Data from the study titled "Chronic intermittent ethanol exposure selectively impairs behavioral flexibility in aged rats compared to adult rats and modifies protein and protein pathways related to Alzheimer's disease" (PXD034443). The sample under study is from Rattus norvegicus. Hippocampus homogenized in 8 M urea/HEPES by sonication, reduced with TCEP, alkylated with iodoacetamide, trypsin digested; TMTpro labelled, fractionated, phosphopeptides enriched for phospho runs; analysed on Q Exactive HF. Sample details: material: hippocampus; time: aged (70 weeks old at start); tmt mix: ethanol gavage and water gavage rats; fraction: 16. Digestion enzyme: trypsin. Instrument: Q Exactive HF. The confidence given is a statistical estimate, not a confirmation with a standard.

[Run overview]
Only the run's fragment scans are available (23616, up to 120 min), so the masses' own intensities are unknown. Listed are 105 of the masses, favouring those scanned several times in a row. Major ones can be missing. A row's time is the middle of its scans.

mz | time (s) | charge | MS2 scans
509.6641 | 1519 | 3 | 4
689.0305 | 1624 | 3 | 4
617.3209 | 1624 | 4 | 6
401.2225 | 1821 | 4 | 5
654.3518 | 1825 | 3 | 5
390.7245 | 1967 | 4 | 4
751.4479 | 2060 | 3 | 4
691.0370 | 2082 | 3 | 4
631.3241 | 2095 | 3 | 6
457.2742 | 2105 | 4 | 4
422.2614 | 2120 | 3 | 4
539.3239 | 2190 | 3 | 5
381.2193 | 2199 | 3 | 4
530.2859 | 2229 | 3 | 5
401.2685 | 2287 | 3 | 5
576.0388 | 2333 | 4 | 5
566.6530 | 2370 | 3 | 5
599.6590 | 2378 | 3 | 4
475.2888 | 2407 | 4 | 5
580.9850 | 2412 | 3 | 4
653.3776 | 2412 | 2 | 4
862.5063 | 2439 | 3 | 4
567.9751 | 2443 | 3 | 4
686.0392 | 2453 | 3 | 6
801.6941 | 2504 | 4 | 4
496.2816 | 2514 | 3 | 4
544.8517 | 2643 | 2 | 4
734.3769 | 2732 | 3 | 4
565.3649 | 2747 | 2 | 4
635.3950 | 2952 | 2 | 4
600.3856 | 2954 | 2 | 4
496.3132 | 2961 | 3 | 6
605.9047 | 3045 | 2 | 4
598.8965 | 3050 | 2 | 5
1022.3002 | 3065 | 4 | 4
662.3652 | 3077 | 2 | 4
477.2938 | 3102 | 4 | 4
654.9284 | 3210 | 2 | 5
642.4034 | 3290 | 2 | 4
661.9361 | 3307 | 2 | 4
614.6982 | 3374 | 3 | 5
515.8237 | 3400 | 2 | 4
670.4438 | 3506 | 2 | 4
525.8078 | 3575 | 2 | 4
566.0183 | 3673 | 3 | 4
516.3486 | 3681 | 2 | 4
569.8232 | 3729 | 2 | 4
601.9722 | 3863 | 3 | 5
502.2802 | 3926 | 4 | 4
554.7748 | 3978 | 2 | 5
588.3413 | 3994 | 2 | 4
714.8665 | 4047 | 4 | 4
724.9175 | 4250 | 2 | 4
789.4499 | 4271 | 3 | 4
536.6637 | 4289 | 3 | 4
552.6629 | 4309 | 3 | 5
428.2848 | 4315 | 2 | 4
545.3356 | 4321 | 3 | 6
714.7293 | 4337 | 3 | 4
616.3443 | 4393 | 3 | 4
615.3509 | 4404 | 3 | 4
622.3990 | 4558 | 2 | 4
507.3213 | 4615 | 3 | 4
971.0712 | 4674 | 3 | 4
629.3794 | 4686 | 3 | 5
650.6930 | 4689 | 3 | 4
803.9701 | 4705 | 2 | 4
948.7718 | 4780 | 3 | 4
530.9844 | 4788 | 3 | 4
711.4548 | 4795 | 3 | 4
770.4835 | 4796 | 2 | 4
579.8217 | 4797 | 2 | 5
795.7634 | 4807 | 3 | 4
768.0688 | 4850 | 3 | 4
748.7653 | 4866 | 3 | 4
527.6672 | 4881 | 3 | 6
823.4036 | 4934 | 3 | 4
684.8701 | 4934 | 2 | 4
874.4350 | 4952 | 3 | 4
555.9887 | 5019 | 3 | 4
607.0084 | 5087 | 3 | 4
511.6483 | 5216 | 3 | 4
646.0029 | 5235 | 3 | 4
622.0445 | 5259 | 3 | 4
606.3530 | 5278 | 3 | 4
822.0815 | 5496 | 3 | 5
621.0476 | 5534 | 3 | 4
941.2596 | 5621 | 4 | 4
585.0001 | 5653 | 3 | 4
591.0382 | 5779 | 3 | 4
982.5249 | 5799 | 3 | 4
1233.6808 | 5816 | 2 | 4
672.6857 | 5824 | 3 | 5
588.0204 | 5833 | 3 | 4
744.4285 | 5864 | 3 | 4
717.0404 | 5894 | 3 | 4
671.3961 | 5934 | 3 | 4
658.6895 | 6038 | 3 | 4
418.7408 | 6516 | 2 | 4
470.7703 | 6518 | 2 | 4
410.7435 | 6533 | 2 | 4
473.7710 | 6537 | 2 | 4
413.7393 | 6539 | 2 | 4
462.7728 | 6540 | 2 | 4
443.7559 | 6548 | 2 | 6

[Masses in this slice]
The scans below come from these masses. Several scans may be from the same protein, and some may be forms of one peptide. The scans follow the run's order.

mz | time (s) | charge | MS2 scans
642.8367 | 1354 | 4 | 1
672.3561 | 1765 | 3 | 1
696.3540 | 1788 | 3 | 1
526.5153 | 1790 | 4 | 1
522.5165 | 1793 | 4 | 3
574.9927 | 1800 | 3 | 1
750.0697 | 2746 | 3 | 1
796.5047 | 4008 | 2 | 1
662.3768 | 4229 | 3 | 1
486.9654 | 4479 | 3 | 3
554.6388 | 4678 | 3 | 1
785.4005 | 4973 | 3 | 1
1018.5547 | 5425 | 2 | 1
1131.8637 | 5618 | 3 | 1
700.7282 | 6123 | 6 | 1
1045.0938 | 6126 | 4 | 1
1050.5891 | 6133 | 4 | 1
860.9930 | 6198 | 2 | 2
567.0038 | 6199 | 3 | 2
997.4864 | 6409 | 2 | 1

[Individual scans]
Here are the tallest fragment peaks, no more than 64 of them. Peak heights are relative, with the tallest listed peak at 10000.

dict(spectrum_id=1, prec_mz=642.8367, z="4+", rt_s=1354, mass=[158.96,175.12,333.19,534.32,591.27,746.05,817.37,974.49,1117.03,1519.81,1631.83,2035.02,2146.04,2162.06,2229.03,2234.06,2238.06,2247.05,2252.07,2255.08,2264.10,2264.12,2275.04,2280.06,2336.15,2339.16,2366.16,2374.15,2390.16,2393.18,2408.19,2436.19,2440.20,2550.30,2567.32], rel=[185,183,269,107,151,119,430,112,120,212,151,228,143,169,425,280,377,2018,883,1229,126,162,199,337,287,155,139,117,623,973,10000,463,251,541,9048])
Marked peaks: y_1 +R 175.12, y_3 +TG 333.19, y_5 +EE 591.27, y_7 +PE 817.37, y_10 +NK[TMTpro]R 1519.81, y_14^2 974.49, y_15 +S 2035.02, b_2 +[TMTpro]-TQ 534.32, b_14^3 746.05, y_11-NH3 1631.83, y_16-NH3 2146.04
Putative peptide: [TMTpro]-TQSNNAENK[TMTpro]RPEEETGR, probability 90%

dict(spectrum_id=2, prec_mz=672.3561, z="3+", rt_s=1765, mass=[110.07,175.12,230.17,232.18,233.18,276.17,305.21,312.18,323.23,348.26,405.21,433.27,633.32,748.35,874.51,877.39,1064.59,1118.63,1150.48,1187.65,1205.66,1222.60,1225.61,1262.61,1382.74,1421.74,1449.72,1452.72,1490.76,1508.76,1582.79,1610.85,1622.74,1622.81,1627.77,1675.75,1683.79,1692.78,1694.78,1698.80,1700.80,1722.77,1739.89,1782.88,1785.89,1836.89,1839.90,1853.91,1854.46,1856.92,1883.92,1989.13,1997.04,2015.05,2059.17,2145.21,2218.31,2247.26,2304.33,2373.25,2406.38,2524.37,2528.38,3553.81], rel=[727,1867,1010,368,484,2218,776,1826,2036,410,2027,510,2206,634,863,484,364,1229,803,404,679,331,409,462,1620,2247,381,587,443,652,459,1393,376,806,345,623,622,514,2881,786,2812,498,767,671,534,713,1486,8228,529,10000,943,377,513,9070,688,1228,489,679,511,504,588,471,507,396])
Marked peaks: y_1 +R 175.12, y_2 +T 276.17, y_3 +E 405.21, y_5 +LD 633.32, y_6 +N[Deamidated] 748.35, y_7 +E 877.39, y_10 +GSE 1150.48, y_11 +K[TMTpro] 1582.79, b_1 +[TMTpro]-Q 433.27, b_7 1382.74, b_9 +LD 1610.85, b_10 +E 1739.89, prec 2015.05, cleaved tag 305.21
Putative peptide: [TMTpro]-QK[TMTpro]GSEEN[Deamidated]LDETR, probability 99%

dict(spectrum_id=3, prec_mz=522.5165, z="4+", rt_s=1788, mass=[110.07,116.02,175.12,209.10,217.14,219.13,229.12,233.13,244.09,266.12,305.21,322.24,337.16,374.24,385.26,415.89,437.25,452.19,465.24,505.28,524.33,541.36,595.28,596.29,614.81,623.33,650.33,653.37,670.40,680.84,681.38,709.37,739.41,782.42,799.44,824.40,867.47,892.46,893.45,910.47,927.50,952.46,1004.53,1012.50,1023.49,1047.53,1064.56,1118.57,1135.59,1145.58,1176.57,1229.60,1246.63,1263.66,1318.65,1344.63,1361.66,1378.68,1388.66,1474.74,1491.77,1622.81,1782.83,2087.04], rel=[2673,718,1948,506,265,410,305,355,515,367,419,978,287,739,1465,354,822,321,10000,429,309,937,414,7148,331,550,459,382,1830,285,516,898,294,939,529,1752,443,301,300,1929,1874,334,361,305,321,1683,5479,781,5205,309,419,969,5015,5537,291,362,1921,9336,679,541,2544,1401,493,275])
Marked peaks: y_1 +R 175.12, y_3 +PI 385.26, y_4 +R 541.36, y_5 +E 670.40, y_6 +E 799.44, y_7 +Q 927.50, y_8 +H 1064.56, y_9 +A 1135.59, y_10 +Q 1263.66, y_11 +D 1378.68, y_12 +I 1491.77, y_13 +M 1622.81, b_1 +[TMTpro]-C[Carbamidomethyl] 465.24, b_2 +M 596.29, b_3 +I 709.37, b_4 +D 824.40, b_5 +Q 952.46, b_6 +A 1023.49, y_4-NH3 524.33, y_5-NH3 653.37, y_6-NH3 782.42, y_7-NH3 910.47, y_8-NH3 1047.53, y_9-NH3 1118.57, y_10-NH3 1246.63, y_10-H2O^2 623.33, y_11-NH3 1361.66, y_11-H2O^2 680.84, y_12-NH3 1474.74, b_12-NH3 1782.83, a_1 437.25, a_3 681.38, prec 2087.04, internal AH 209.10, internal ID 229.12, internal DQ 244.09, internal HQ 266.12, internal QAH 337.16, internal DQAH 452.19, H immonium 110.07, cleaved tag 305.21
Putative peptide: [TMTpro]-C[Carbamidomethyl]MIDQAHQEERPIR, probability 99%

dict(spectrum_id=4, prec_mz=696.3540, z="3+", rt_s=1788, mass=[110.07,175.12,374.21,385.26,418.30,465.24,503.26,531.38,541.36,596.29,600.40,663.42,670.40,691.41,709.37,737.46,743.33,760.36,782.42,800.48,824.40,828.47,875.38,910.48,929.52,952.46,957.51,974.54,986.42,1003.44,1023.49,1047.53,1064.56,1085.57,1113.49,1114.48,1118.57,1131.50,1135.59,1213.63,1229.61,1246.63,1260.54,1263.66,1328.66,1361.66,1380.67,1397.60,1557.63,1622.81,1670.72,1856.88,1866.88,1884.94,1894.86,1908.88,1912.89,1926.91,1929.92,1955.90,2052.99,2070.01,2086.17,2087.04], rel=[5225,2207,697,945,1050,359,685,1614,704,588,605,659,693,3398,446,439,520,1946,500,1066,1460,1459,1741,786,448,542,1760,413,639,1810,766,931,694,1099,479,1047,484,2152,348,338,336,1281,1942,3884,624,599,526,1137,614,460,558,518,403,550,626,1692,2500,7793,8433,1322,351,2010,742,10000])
Same neutral mass as scan 3, in a different charge state and at about the same time. The peaks in common include scan 3's y_1, y_3, y_4, y_5, y_8, y_9, y_10 and y_13.
Marked peaks: y_1 +R 175.12, y_3 +PI 385.26, y_4 +R 541.36, y_5 +E 670.40, y_8 +HQE 1064.56, y_9 +A 1135.59, y_10 +Q 1263.66, y_13 +MID 1622.81, b_1 +[TMTpro]-C[Carbamidomethyl] 465.24, b_2 +M 596.29, b_3 +I 709.37, b_4 +D 824.40, b_5 +Q 952.46, b_6 +A 1023.49, y_6-NH3 782.42, y_7-NH3 910.48, y_8-NH3 1047.53, y_9-NH3 1118.57, y_10-NH3 1246.63, y_11-NH3 1361.66, prec 2087.04, H immonium 110.07
Putative peptide: [TMTpro]-C[Carbamidomethyl]MIDQAHQEERPIR, probability 99%
Apparently also in the isolation window: [TMTpro]-ILC[Carbamidomethyl]HEQQDQEEAQR, 3+, precursor 696.67. Ions: y_3 374.21, y_4 503.26, b_2 531.38, b_3 691.41, y_6 760.36, b_4 828.47, y_7 875.38, b_5 957.51, y_8 1003.44, b_6 1085.57, y_9 1131.50, b_7 1213.63, y_10 1260.54, b_8 1328.66, y_11 1397.60, y_12 1557.63, y_13 1670.72

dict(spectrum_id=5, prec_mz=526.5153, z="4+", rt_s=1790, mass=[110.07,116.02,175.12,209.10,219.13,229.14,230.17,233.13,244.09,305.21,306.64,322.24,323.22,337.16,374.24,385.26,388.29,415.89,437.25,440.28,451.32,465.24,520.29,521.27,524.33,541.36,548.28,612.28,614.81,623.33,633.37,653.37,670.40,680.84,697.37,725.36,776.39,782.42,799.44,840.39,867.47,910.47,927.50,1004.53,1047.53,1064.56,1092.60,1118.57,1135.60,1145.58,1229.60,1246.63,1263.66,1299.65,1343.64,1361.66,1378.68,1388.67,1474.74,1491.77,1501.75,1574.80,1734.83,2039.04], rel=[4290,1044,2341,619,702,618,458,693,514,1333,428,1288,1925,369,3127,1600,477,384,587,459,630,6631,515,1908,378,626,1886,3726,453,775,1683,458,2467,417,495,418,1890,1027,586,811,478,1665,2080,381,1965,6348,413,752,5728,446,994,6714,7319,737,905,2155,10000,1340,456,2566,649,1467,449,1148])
Relative to scan 4, this peptide measures about 15.99 Da heavier. The peaks in common include that scan's b_1, y_1, y_3, y_4, y_5, y_8, y_9 and y_10. Moved by the same mass: scan 4's b_2 to 612.28, b_3 to 725.36, b_4 to 840.39.
Marked peaks: y_1 +R 175.12, y_3 +PI 385.26, y_4 +R 541.36, y_5 +E 670.40, y_6 +E 799.44, y_7 +Q 927.50, y_8 +H 1064.56, y_9 +A 1135.60, y_10 +Q 1263.66, y_11 +D 1378.68, y_12 +I 1491.77, b_1 +[TMTpro]-C[Carbamidomethyl] 465.24, b_2 +M[Oxidation] 612.28, b_3 +I 725.36, b_4 +D 840.39, y_4-NH3 524.33, y_5-NH3 653.37, y_6-NH3 782.42, y_7-NH3 910.47, y_8-NH3 1047.53, y_9-NH3 1118.57, y_10-NH3 1246.63, y_10-H2O^2 623.33, y_11-NH3 1361.66, y_11-H2O^2 680.84, y_12-NH3 1474.74, y_13-CH4SO 1574.80, b_2-CH4SO 548.28, b_4-CH4SO 776.39, a_1 437.25, a_3 697.37, internal AH 209.10, internal DQ 244.09, internal QAH 337.16, H immonium 110.07, cleaved tag 305.21
Putative peptide: [TMTpro]-C[Carbamidomethyl]M[Oxidation]IDQAHQEERPIR, probability 99%

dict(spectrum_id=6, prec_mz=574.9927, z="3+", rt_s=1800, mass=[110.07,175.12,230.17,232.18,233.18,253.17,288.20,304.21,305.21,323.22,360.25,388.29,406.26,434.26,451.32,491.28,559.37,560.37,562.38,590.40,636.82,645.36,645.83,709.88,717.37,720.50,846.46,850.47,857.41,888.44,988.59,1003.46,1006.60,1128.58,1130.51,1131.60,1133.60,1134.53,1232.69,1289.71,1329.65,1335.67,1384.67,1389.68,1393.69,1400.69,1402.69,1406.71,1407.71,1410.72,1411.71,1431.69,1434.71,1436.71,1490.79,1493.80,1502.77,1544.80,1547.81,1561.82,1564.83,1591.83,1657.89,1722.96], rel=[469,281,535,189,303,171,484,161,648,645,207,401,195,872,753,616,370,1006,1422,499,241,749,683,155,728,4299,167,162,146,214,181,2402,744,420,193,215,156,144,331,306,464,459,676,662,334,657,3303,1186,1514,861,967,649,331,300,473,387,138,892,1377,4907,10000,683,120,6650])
Marked peaks: y_1 +K[TMTpro] 451.32, y_2^2 +R 304.21, y_3 +I 720.50, y_6 +GND 1006.60, y_8 +PE 1232.69, y_9 +G 1289.71, y_9^2 645.36, b_1 +[TMTpro]-E 434.26, b_2 +G 491.28, b_4 +PE 717.37, b_6 +GN 888.44, b_7 +D 1003.46, b_9^2 +IR 636.82, y_2-NH3 590.40, y_6-H2O 988.59, a_1 406.26, prec 1722.96, cleaved tag 305.21
Putative peptide: [TMTpro]-EGPEGNDIRK[TMTpro], probability 99%

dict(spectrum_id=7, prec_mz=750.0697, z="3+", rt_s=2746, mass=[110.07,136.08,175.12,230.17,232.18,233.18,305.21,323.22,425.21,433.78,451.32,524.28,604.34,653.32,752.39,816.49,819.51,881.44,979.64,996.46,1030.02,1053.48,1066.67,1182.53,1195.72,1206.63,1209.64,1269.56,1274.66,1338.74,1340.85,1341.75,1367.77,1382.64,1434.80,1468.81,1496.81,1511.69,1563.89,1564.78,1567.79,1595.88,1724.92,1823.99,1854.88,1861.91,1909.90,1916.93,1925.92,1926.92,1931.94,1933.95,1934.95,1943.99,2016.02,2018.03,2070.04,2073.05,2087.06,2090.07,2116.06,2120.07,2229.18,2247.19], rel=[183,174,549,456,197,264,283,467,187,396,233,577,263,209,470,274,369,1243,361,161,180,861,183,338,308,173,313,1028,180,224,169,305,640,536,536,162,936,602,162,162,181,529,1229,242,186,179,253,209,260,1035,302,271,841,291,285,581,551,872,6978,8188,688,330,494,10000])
Marked peaks: y_1 +R 175.12, y_3 +YS 425.21, y_4 +V 524.28, y_5 +E 653.32, y_6 +V 752.39, y_7 +E 881.44, y_8 +D 996.46, y_9 +G 1053.48, y_10 +E 1182.53, y_11 +S 1269.56, y_12 +I 1382.64, y_13 +E 1511.69, b_2^2 +[TMTpro]-K[TMTpro]E 433.78, b_3 +I 979.64, b_4 +S 1066.67, b_5 +E 1195.72, b_7 +GD 1367.77, b_8 +E 1496.81, b_9 +V 1595.88, b_10 +E 1724.92, b_11 +V 1823.99, a_8 1468.81, Y immonium 136.08, cleaved tag 305.21
Putative peptide: [TMTpro]-K[TMTpro]EISEGDEVEVYSR, probability 99%

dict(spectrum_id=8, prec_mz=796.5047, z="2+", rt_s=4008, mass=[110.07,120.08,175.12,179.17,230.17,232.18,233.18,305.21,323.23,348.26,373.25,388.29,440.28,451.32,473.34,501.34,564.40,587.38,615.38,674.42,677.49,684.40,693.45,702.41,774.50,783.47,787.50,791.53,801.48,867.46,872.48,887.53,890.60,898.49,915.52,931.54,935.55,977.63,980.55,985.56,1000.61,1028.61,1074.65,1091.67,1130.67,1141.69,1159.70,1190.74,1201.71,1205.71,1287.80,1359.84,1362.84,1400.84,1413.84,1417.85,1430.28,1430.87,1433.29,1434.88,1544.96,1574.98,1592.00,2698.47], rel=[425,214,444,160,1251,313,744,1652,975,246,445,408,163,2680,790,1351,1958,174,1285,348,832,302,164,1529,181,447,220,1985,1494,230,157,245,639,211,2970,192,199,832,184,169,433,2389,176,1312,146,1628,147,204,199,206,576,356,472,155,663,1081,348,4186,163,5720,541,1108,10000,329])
Marked peaks: y_1 +K[TMTpro] 451.32, y_2 +L 564.40, y_3 +I 677.49, y_4 +N 791.53, y_5 +V 890.60, y_6 +S 977.63, y_7 +N 1091.67, y_8 +V 1190.74, b_2 +[TMTpro]-PV 501.34, b_3 +N 615.38, b_4 +S 702.41, b_5 +V 801.48, b_6 +N 915.52, b_7 +I 1028.61, b_8 +L 1141.69, y_4-NH3 774.50, y_7-NH3 1074.65, b_4-H2O 684.40, b_5-H2O 783.47, b_6-NH3 898.49, a_2 473.34, a_3 587.38, a_4 674.42, a_6 887.53, a_7 1000.61, prec-H2O^2 787.50, prec 1592.00, cleaved tag 305.21
Putative peptide: [TMTpro]-PVNSVNILK[TMTpro], probability 99%

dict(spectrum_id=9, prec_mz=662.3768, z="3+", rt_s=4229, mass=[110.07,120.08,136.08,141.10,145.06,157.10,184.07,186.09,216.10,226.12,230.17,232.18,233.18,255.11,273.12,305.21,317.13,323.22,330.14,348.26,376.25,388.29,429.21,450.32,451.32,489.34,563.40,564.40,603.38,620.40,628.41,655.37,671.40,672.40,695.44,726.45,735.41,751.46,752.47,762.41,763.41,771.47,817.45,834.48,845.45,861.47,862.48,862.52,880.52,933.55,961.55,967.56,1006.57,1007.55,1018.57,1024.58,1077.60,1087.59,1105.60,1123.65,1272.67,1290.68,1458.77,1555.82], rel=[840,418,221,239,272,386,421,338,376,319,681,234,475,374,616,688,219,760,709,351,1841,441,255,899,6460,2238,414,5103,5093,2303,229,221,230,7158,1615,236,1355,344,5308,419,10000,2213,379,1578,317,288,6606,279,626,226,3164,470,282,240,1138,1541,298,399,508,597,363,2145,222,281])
Marked peaks: y_1 +K[TMTpro] 451.32, y_2 +L 564.40, y_3 +M 695.44, y_4 +G 752.47, y_5 +Q 880.52, y_6 +S 967.56, y_7 +G 1024.58, y_8 +V 1123.65, b_1 +[TMTpro]-A 376.25, b_2 +L 489.34, b_3 +N 603.38, b_4 +C[Carbamidomethyl] 763.41, b_5 +V 862.48, b_6 +V 961.55, b_7 +G 1018.57, b_8 +S 1105.60, b_10 +QG 1290.68, y_7-H2O 1006.57, y_7-NH3 1007.55, b_5-NH3 845.45, b_8-H2O 1087.59, b_10-H2O 1272.67, a_1 348.26, a_4 735.41, a_5 834.48, a_6 933.55, a_8 1077.60, internal GS 145.06, internal VG 157.10, internal QG 186.09, internal SQ 216.10, internal GSQ-H2O 255.11, internal GSQ 273.12, internal QGM 317.13, internal GSQG 330.14, cleaved tag 305.21
Putative peptide: [TMTpro]-ALNC[Carbamidomethyl]VVGSQGMLK[TMTpro], probability 99%

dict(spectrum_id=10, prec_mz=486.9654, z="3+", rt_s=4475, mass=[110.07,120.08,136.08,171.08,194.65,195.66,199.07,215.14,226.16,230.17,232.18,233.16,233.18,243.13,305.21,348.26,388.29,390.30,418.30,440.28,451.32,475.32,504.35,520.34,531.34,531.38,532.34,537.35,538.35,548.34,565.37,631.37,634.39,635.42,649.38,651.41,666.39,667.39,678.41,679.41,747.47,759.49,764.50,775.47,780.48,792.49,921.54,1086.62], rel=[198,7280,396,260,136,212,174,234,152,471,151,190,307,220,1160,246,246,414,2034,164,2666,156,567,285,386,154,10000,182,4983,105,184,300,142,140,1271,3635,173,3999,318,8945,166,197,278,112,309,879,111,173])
Marked peaks: y_1 +K[TMTpro] 451.32, y_1^2 226.16, y_2 +S 538.35, y_3 +E 667.39, y_4 +L 780.48, b_1 +[TMTpro]-L 418.30, b_2 +N 532.34, b_3 +F 679.41, b_4 +L 792.49, b_5 +E 921.54, y_2-H2O 520.34, y_3-H2O 649.38, b_4-NH3 775.47, a_1 390.30, a_2 504.35, a_3 651.41, a_4 764.50, internal LE-CO 215.14, internal LE 243.13, F immonium 120.08, cleaved tag 305.21
Putative peptide: [TMTpro]-LNFLESK[TMTpro], probability 99%

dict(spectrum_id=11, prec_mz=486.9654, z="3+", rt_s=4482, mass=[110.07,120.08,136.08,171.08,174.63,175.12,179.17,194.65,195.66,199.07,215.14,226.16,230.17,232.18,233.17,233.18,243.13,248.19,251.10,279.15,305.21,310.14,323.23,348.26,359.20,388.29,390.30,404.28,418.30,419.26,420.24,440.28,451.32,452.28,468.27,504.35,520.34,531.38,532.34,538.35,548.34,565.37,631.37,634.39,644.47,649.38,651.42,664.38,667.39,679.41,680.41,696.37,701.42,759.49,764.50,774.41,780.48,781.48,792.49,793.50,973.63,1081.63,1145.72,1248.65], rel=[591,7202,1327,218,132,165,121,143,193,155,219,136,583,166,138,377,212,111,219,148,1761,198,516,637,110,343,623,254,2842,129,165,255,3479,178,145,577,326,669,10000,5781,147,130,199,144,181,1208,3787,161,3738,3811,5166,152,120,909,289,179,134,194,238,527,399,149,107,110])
The same precursor as scan 10 and at about the same time. The peaks in common include scan 10's b_2, b_3, b_4, y_1, y_1^2, y_2, y_3 and y_4.
Marked peaks: y_1 +K[TMTpro] 451.32, y_1^2 226.16, y_2 +S 538.35, y_3 +E 667.39, y_4 +L 780.48, b_1 +[TMTpro]-L 418.30, b_2 +N 532.34, b_3 +F 679.41, b_4 +L 792.49, y_2-H2O 520.34, y_3-H2O 649.38, a_1 390.30, a_2 504.35, a_3 651.42, a_4 764.50, internal LE-CO 215.14, internal LE 243.13, F immonium 120.08, cleaved tag 305.21
Putative peptide: [TMTpro]-LNFLESK[TMTpro], probability 99%

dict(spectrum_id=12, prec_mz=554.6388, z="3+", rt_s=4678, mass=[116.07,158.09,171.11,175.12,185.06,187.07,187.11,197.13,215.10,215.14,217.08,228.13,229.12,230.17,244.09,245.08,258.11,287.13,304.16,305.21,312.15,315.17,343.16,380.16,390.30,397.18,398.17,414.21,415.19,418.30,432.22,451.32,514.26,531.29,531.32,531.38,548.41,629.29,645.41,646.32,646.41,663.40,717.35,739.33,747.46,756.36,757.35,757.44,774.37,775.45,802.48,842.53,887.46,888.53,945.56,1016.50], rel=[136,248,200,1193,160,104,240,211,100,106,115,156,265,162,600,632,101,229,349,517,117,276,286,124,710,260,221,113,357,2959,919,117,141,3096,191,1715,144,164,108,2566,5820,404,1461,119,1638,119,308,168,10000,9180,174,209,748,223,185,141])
Marked peaks: y_1 +R 175.12, y_2 +E 304.16, y_3 +Q 432.22, y_4 +V 531.29, y_5 +D 646.32, y_6 +A 717.35, y_7 +G 774.37, y_8 +I 887.46, y_9 +E 1016.50, b_1 +[TMTpro]-I 418.30, b_2 +L 531.38, b_3 +D 646.41, b_4 +E 775.45, b_5 +I 888.53, b_6 +G 945.56, y_1-NH3 158.09, y_2-NH3 287.13, y_3-H2O 414.21, y_3-NH3 415.19, y_4-NH3 514.26, y_5-NH3 629.29, y_7-H2O 756.36, y_7-NH3 757.35, b_4-H2O 757.44, a_1 390.30, a_4 747.46, internal IG 171.11, internal AD 187.07, internal DV-CO 187.11, internal DV 215.10, internal DE-CO 217.08, internal VQ 228.13, internal LD 229.12, internal GAD 244.09, internal DE 245.08, internal QE 258.11, internal DVQ 343.16, cleaved tag 305.21
Putative peptide: [TMTpro]-ILDEIGADVQER, probability 99%

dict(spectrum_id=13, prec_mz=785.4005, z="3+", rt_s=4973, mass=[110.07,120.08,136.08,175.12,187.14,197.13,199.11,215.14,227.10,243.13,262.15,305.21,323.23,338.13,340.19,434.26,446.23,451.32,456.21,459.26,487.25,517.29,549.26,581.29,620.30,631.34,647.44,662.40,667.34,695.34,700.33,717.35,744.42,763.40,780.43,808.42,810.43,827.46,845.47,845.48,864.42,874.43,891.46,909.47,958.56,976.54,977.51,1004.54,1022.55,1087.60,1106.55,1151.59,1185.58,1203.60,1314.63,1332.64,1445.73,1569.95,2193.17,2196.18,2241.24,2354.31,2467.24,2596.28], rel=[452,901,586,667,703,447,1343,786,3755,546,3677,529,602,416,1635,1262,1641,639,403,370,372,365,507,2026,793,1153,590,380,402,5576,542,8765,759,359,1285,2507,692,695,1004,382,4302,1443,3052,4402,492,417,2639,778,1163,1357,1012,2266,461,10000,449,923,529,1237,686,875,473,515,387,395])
Marked peaks: y_1 +R 175.12, y_2 +S 262.15, y_5 +ATD 549.26, y_6 +A 620.30, y_7 +P 717.35, y_8 +F 864.42, y_9 +I 977.51, y_10 +E 1106.55, y_11 +P 1203.60, y_12 +E 1332.64, y_13 +L 1445.73, b_1 +[TMTpro]-E 434.26, b_2 +M[Oxidation] 581.29, b_3 +N 695.34, b_4 +L 808.42, b_5 +T 909.47, b_6 +L 1022.55, b_7 +E 1151.59, y_7-NH3 700.33, y_11-H2O 1185.58, y_12-H2O 1314.63, b_2-CH4SO 517.29, b_3-CH4SO 631.34, b_4-CH4SO 744.42, b_5-CH4SO 845.47, b_5-H2O 891.46, b_6-CH4SO 958.56, b_6-H2O 1004.54, b_7-CH4SO 1087.60, a_3 667.34, a_4 780.43, internal LT-CO 187.14, internal LT-H2O 197.13, internal EP-CO 199.11, internal LT 215.14, internal EP 227.10, internal LE 243.13, internal LEP 340.19, internal PAATD 456.21, internal PEIF 487.25, F immonium 120.08, cleaved tag 305.21
Putative peptide: [TMTpro]-EM[Oxidation]NLTLEPEIFPAATDSR, probability 99%

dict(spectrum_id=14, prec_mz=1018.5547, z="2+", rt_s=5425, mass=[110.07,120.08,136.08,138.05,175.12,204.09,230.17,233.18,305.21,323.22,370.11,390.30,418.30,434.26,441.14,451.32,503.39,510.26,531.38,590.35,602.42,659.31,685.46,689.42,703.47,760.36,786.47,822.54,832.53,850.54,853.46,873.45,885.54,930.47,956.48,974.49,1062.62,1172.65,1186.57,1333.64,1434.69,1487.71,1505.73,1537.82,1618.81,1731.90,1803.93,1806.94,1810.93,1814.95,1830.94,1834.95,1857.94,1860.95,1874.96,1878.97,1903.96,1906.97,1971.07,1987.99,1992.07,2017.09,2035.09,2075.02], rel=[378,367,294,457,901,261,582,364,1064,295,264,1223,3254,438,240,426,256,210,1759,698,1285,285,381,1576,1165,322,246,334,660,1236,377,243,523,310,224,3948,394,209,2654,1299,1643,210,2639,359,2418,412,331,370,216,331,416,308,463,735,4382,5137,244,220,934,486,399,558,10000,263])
Marked peaks: y_1 +R 175.12, y_5 659.31, y_6 +T 760.36, y_7 +L 873.45, y_8 +T 974.49, y_10 +PD 1186.57, y_11 +F 1333.64, y_12 +T 1434.69, y_13 +A 1505.73, y_14 +I 1618.81, b_1 +[TMTpro]-L 418.30, b_2 +I 531.38, b_3 +A 602.42, b_4 +T 703.47, b_5 +F 850.54, b_7 +PD 1062.62, y_8-H2O 956.48, y_13-H2O 1487.71, b_4-H2O 685.46, b_5-H2O 832.53, a_1 390.30, a_2 503.39, a_5 822.54, F immonium 120.08, Y immonium 136.08, cleaved tag 305.21
Putative peptide: [TMTpro]-LIATFPDTLTYSAYR, probability 99%

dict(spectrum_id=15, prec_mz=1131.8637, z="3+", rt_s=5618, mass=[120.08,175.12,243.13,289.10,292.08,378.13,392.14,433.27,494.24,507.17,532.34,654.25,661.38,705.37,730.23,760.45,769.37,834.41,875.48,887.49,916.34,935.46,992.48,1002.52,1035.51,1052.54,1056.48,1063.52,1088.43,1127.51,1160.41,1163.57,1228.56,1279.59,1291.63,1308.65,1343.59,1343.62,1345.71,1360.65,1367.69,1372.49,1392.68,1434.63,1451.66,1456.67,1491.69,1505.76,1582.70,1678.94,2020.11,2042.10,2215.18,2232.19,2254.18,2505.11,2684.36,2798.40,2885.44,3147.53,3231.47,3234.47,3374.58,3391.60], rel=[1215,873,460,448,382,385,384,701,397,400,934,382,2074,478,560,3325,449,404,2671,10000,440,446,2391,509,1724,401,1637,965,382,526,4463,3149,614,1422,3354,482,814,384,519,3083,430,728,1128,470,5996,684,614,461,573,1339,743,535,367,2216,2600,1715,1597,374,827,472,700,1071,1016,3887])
Marked peaks: y_1 +R 175.12, y_4 +TAM[Oxidation] 494.24, y_6 +QF 769.37, y_9 +GTE 1056.48, y_10 +A 1127.51, y_11 +T 1228.56, y_12 +D 1343.59, y_13 +L 1456.67, b_1 +[TMTpro]-Q 433.27, b_2 +V 532.34, b_3 +E 661.38, b_4 +V 760.45, b_5 +D 875.48, b_6 +C[Carbamidomethyl] 1035.51, b_7 +Q 1163.57, b_8 +Q 1291.63, b_9 +C[Carbamidomethyl] 1451.66, b_10 +M 1582.70, y_6-CH4SO 705.37, y_7-CH4SO 834.41, y_8-CH4SO 935.46, y_9-CH4SO 992.48, y_10-CH4SO 1063.52, y_12-CH4SO 1279.59, y_13-CH4SO 1392.68, y_14-CH4SO 1505.76, b_9-NH3 1434.63, F immonium 120.08
Putative peptide: [TMTpro]-QVEVDC[Carbamidomethyl]QQC[Carbamidomethyl]MLEILDTAGTEQFTAM[Oxidation]R, probability 99%

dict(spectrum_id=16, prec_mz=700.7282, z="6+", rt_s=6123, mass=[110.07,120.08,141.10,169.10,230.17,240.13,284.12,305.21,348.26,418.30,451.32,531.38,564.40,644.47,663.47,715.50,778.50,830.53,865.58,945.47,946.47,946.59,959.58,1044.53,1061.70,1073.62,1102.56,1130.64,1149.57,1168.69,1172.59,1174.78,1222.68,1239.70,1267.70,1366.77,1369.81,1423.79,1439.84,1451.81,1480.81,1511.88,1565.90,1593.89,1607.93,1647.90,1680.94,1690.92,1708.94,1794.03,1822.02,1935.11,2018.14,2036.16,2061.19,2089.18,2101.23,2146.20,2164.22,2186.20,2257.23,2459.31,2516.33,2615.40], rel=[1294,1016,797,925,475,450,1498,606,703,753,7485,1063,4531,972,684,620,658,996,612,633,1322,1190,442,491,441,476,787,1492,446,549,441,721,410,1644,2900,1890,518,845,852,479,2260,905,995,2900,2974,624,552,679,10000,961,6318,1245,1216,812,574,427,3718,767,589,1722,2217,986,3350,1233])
Marked peaks: none
Putative peptide: unassigned

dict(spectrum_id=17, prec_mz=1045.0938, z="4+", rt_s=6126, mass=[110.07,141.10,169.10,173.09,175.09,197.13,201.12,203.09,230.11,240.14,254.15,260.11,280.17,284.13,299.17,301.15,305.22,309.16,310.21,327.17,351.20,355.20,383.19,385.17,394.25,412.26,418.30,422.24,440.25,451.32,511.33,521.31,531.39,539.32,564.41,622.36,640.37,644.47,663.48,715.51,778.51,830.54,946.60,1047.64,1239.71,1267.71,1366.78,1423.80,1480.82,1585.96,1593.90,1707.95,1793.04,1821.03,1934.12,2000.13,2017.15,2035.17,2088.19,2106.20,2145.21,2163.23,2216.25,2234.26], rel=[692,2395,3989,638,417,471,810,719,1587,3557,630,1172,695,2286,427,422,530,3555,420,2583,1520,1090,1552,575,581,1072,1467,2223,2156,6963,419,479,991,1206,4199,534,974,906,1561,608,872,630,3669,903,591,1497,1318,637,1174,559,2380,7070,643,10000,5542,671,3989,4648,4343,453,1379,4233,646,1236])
Marked peaks: y_1 +K[TMTpro] 451.32, y_2 +I 564.41, y_3 +V 663.48, y_4 +D 778.51, y_6 +PA 946.60, y_7 +T 1047.64, y_13 1585.96, b_1 +[TMTpro]-L 418.30, b_2 +L 531.39, b_3 +L 644.47, b_4 +A 715.51, b_5 +D 830.54, b_9 1267.71, b_10 +V 1366.78, b_11 +G 1423.80, b_12 +G 1480.82, b_13 +I 1593.90, b_14 +N 1707.95, b_15 +L 1821.03, b_16 +L 1934.12, b_17 +T 2035.17, b_18 +A 2106.20, b_19 +G 2163.23, b_20 +A 2234.26, b_17-H2O 2017.15, b_18-H2O 2088.19, b_19-H2O 2145.21, b_20-H2O 2216.25, a_9 1239.71, a_15 1793.04, internal PA-CO 141.10, internal PA 169.10, internal TA 173.09, internal AM-CO 175.09, internal VP 197.13, internal SL 201.12, internal AM 203.09, internal TAG 230.11, internal PAA 240.14, internal GAM 260.11, internal PAD 284.13, internal TAGA 301.15, internal PAAS 327.17, internal PADV 383.19, internal TPAD 385.17, internal PAASL 440.25, internal PAASLV 539.32, H immonium 110.07, cleaved tag 305.22
Putative peptide: [TMTpro]-LLLADENGHVGGINLLTAGAMAGVPAASLVTPADVIK[TMTpro], probability 99%

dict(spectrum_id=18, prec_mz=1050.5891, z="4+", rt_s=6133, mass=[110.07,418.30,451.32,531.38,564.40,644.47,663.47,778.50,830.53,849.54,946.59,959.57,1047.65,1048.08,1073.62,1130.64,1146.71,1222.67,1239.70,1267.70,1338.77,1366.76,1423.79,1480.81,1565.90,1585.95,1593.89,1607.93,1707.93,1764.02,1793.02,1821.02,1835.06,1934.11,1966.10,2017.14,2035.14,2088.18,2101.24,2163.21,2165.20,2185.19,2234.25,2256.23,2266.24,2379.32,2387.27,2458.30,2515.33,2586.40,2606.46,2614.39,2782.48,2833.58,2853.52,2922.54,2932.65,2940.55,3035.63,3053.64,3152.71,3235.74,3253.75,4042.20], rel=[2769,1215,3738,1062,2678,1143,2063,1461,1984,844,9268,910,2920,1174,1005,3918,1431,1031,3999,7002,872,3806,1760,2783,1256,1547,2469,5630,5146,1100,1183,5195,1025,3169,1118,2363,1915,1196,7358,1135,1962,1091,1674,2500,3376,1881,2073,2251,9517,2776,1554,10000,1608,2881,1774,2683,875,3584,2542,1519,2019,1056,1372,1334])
Marked peaks: none
Putative peptide: no reliable match

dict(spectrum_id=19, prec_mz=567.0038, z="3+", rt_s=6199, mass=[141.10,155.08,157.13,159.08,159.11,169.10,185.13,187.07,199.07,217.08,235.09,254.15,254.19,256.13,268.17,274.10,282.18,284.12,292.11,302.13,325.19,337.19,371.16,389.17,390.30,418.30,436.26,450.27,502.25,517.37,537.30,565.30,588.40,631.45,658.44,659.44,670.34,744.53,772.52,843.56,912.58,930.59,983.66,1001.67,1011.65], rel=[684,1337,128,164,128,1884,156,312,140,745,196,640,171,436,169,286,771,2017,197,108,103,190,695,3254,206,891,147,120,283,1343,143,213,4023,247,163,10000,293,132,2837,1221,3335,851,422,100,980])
Marked peaks: y_2 +ES 235.09, y_3 +G 292.11, y_4 +P 389.17, y_5 +L 502.25, y_7 +PA 670.34, b_1 +[TMTpro]-L 418.30, b_2 +V 517.37, b_3 +A 588.40, b_4 +A 659.44, b_5 +L 772.52, b_6 +A 843.56, b_7 +S 930.59, y_2-H2O 217.08, y_3-H2O 274.10, y_4-H2O 371.16, b_7-H2O 912.58, b_8-H2O 1011.65, a_1 390.30, a_4 631.45, a_5 744.53, internal PA-CO 141.10, internal PG 155.08, internal AL-CO 157.13, internal AS 159.08, internal PA 169.10, internal AL 185.13, internal GE 187.07, internal VPA 268.17, internal PAL 282.18, internal PGE 284.12, internal PALPG 436.26, internal PALPGE 565.30
Putative peptide: [TMTpro]-LVAALASVPALPGES, probability 99%

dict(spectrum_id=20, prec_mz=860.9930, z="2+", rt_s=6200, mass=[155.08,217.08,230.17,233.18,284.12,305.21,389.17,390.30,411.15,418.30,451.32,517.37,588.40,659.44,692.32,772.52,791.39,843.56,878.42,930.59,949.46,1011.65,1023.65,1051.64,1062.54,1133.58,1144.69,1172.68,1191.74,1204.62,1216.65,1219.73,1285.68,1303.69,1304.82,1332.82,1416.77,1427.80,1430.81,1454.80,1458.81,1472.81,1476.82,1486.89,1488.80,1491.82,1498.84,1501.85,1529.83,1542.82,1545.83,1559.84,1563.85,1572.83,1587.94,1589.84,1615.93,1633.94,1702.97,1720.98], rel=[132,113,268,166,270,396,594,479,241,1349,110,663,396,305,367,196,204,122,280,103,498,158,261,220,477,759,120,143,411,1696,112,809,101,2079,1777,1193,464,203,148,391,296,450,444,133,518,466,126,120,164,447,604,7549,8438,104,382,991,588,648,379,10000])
Marked peaks: none
Putative peptide: no confident match

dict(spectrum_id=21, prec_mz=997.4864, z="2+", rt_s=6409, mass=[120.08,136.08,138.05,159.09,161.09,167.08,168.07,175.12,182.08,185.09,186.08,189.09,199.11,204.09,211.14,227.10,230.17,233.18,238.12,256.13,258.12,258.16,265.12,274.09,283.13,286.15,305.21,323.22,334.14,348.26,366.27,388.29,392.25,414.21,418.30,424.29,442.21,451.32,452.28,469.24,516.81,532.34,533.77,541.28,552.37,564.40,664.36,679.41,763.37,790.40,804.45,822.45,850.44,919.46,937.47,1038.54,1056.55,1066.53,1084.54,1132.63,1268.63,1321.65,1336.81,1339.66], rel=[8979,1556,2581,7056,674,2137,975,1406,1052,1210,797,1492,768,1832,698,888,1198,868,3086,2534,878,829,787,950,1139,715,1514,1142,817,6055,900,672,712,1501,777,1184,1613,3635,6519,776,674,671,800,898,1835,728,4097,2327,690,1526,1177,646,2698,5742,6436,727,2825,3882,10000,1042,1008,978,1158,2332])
Marked peaks: y_1 +Y 182.08, y_2 +T 283.13, b_1 +[TMTpro]-F 452.28, b_3 +PD 664.36, b_4 +W 850.44, b_5 +S 937.47, b_6 +F 1084.54, b_8 +PS 1268.63, b_9 +A 1339.66, y_2-H2O 265.12, b_5-H2O 919.46, b_6-H2O 1066.53, b_9-H2O 1321.65, a_1 424.29, a_4 822.45, a_6 1056.55, internal ST-CO 161.09, internal PS-H2O 167.08, internal PS 185.09, internal ST 189.09, internal PSA-H2O 238.12, internal PSA 256.13, internal AW 258.12, internal WV-CO 258.16, internal WV 286.15, internal PSAW 442.21, internal PSAWV 541.28, F immonium 120.08, Y immonium 136.08, W immonium 159.09, cleaved tag 305.21
Putative peptide: [TMTpro]-FPDWSFPSAWVSTY, probability 99%

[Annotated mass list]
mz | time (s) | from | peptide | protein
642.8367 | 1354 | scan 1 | [TMTpro]-TQSNNAENK[TMTpro]RPEEETGR | Mark2
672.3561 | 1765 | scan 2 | [TMTpro]-QK[TMTpro]GSEEN[Deamidated]LDETR | Add1
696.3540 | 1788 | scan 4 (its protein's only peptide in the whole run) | [TMTpro]-C[Carbamidomethyl]MIDQAHQEERPIR | Eif3k (rests on one peptide)
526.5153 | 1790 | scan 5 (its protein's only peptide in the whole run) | [TMTpro]-C[Carbamidomethyl]M[Oxidation]IDQAHQEERPIR | Eif3k (rests on one peptide)
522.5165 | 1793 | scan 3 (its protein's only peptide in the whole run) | [TMTpro]-C[Carbamidomethyl]MIDQAHQEERPIR | Eif3k (rests on one peptide)
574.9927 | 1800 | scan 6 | [TMTpro]-EGPEGNDIRK[TMTpro] | Ampd3
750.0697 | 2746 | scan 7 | [TMTpro]-K[TMTpro]EISEGDEVEVYSR | Fxr1
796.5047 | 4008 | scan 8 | [TMTpro]-PVNSVNILK[TMTpro] | Tcp1
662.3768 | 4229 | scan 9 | [TMTpro]-ALNC[Carbamidomethyl]VVGSQGMLK[TMTpro] | Tcp1
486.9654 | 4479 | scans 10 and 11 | [TMTpro]-LNFLESK[TMTpro] | Ampd3
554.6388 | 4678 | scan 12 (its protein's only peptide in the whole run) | [TMTpro]-ILDEIGADVQER | Pycr2 (rests on one peptide)
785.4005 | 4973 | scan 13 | [TMTpro]-EM[Oxidation]NLTLEPEIFPAATDSR | Acy1a
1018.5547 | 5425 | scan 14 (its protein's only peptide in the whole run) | [TMTpro]-LIATFPDTLTYSAYR | Itga6 (rests on one peptide)
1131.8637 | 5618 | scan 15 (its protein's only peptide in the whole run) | [TMTpro]-QVEVDC[Carbamidomethyl]QQC[Carbamidomethyl]MLEILDTAGTEQFTAM[Oxidation]R | Rap1a (rests on one peptide)
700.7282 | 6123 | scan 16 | unknown | -
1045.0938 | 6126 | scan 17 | [TMTpro]-LLLADENGHVGGINLLTAGAMAGVPAASLVTPADVIK[TMTpro] | Slc25a12
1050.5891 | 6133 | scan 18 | unknown | -
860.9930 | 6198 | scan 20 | unknown | -
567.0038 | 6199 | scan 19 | [TMTpro]-LVAALASVPALPGES | Acy1a (or a close relative)
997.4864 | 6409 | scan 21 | [TMTpro]-FPDWSFPSAWVSTY | Ermp1

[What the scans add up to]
- Scans 6, 10 and 11: 2 peptides of AMP deaminase 3 (Ampd3, O09178). These scans cover residues 276-282 and 720-729 of its 765 residues.
- Scans 8 and 9: 2 peptides of T-complex protein 1 subunit alpha (Tcp1, P28480). These scans cover residues 191-199 and 215-227 of its 556 residues.
- Scans 13 and 19: 2 peptides of Aminoacylase-1A (Acy1a, Q6AYS7). These scans cover residues 333-350 and 394-408 of its 408 residues. 1 of the peptides could also come from a close relative.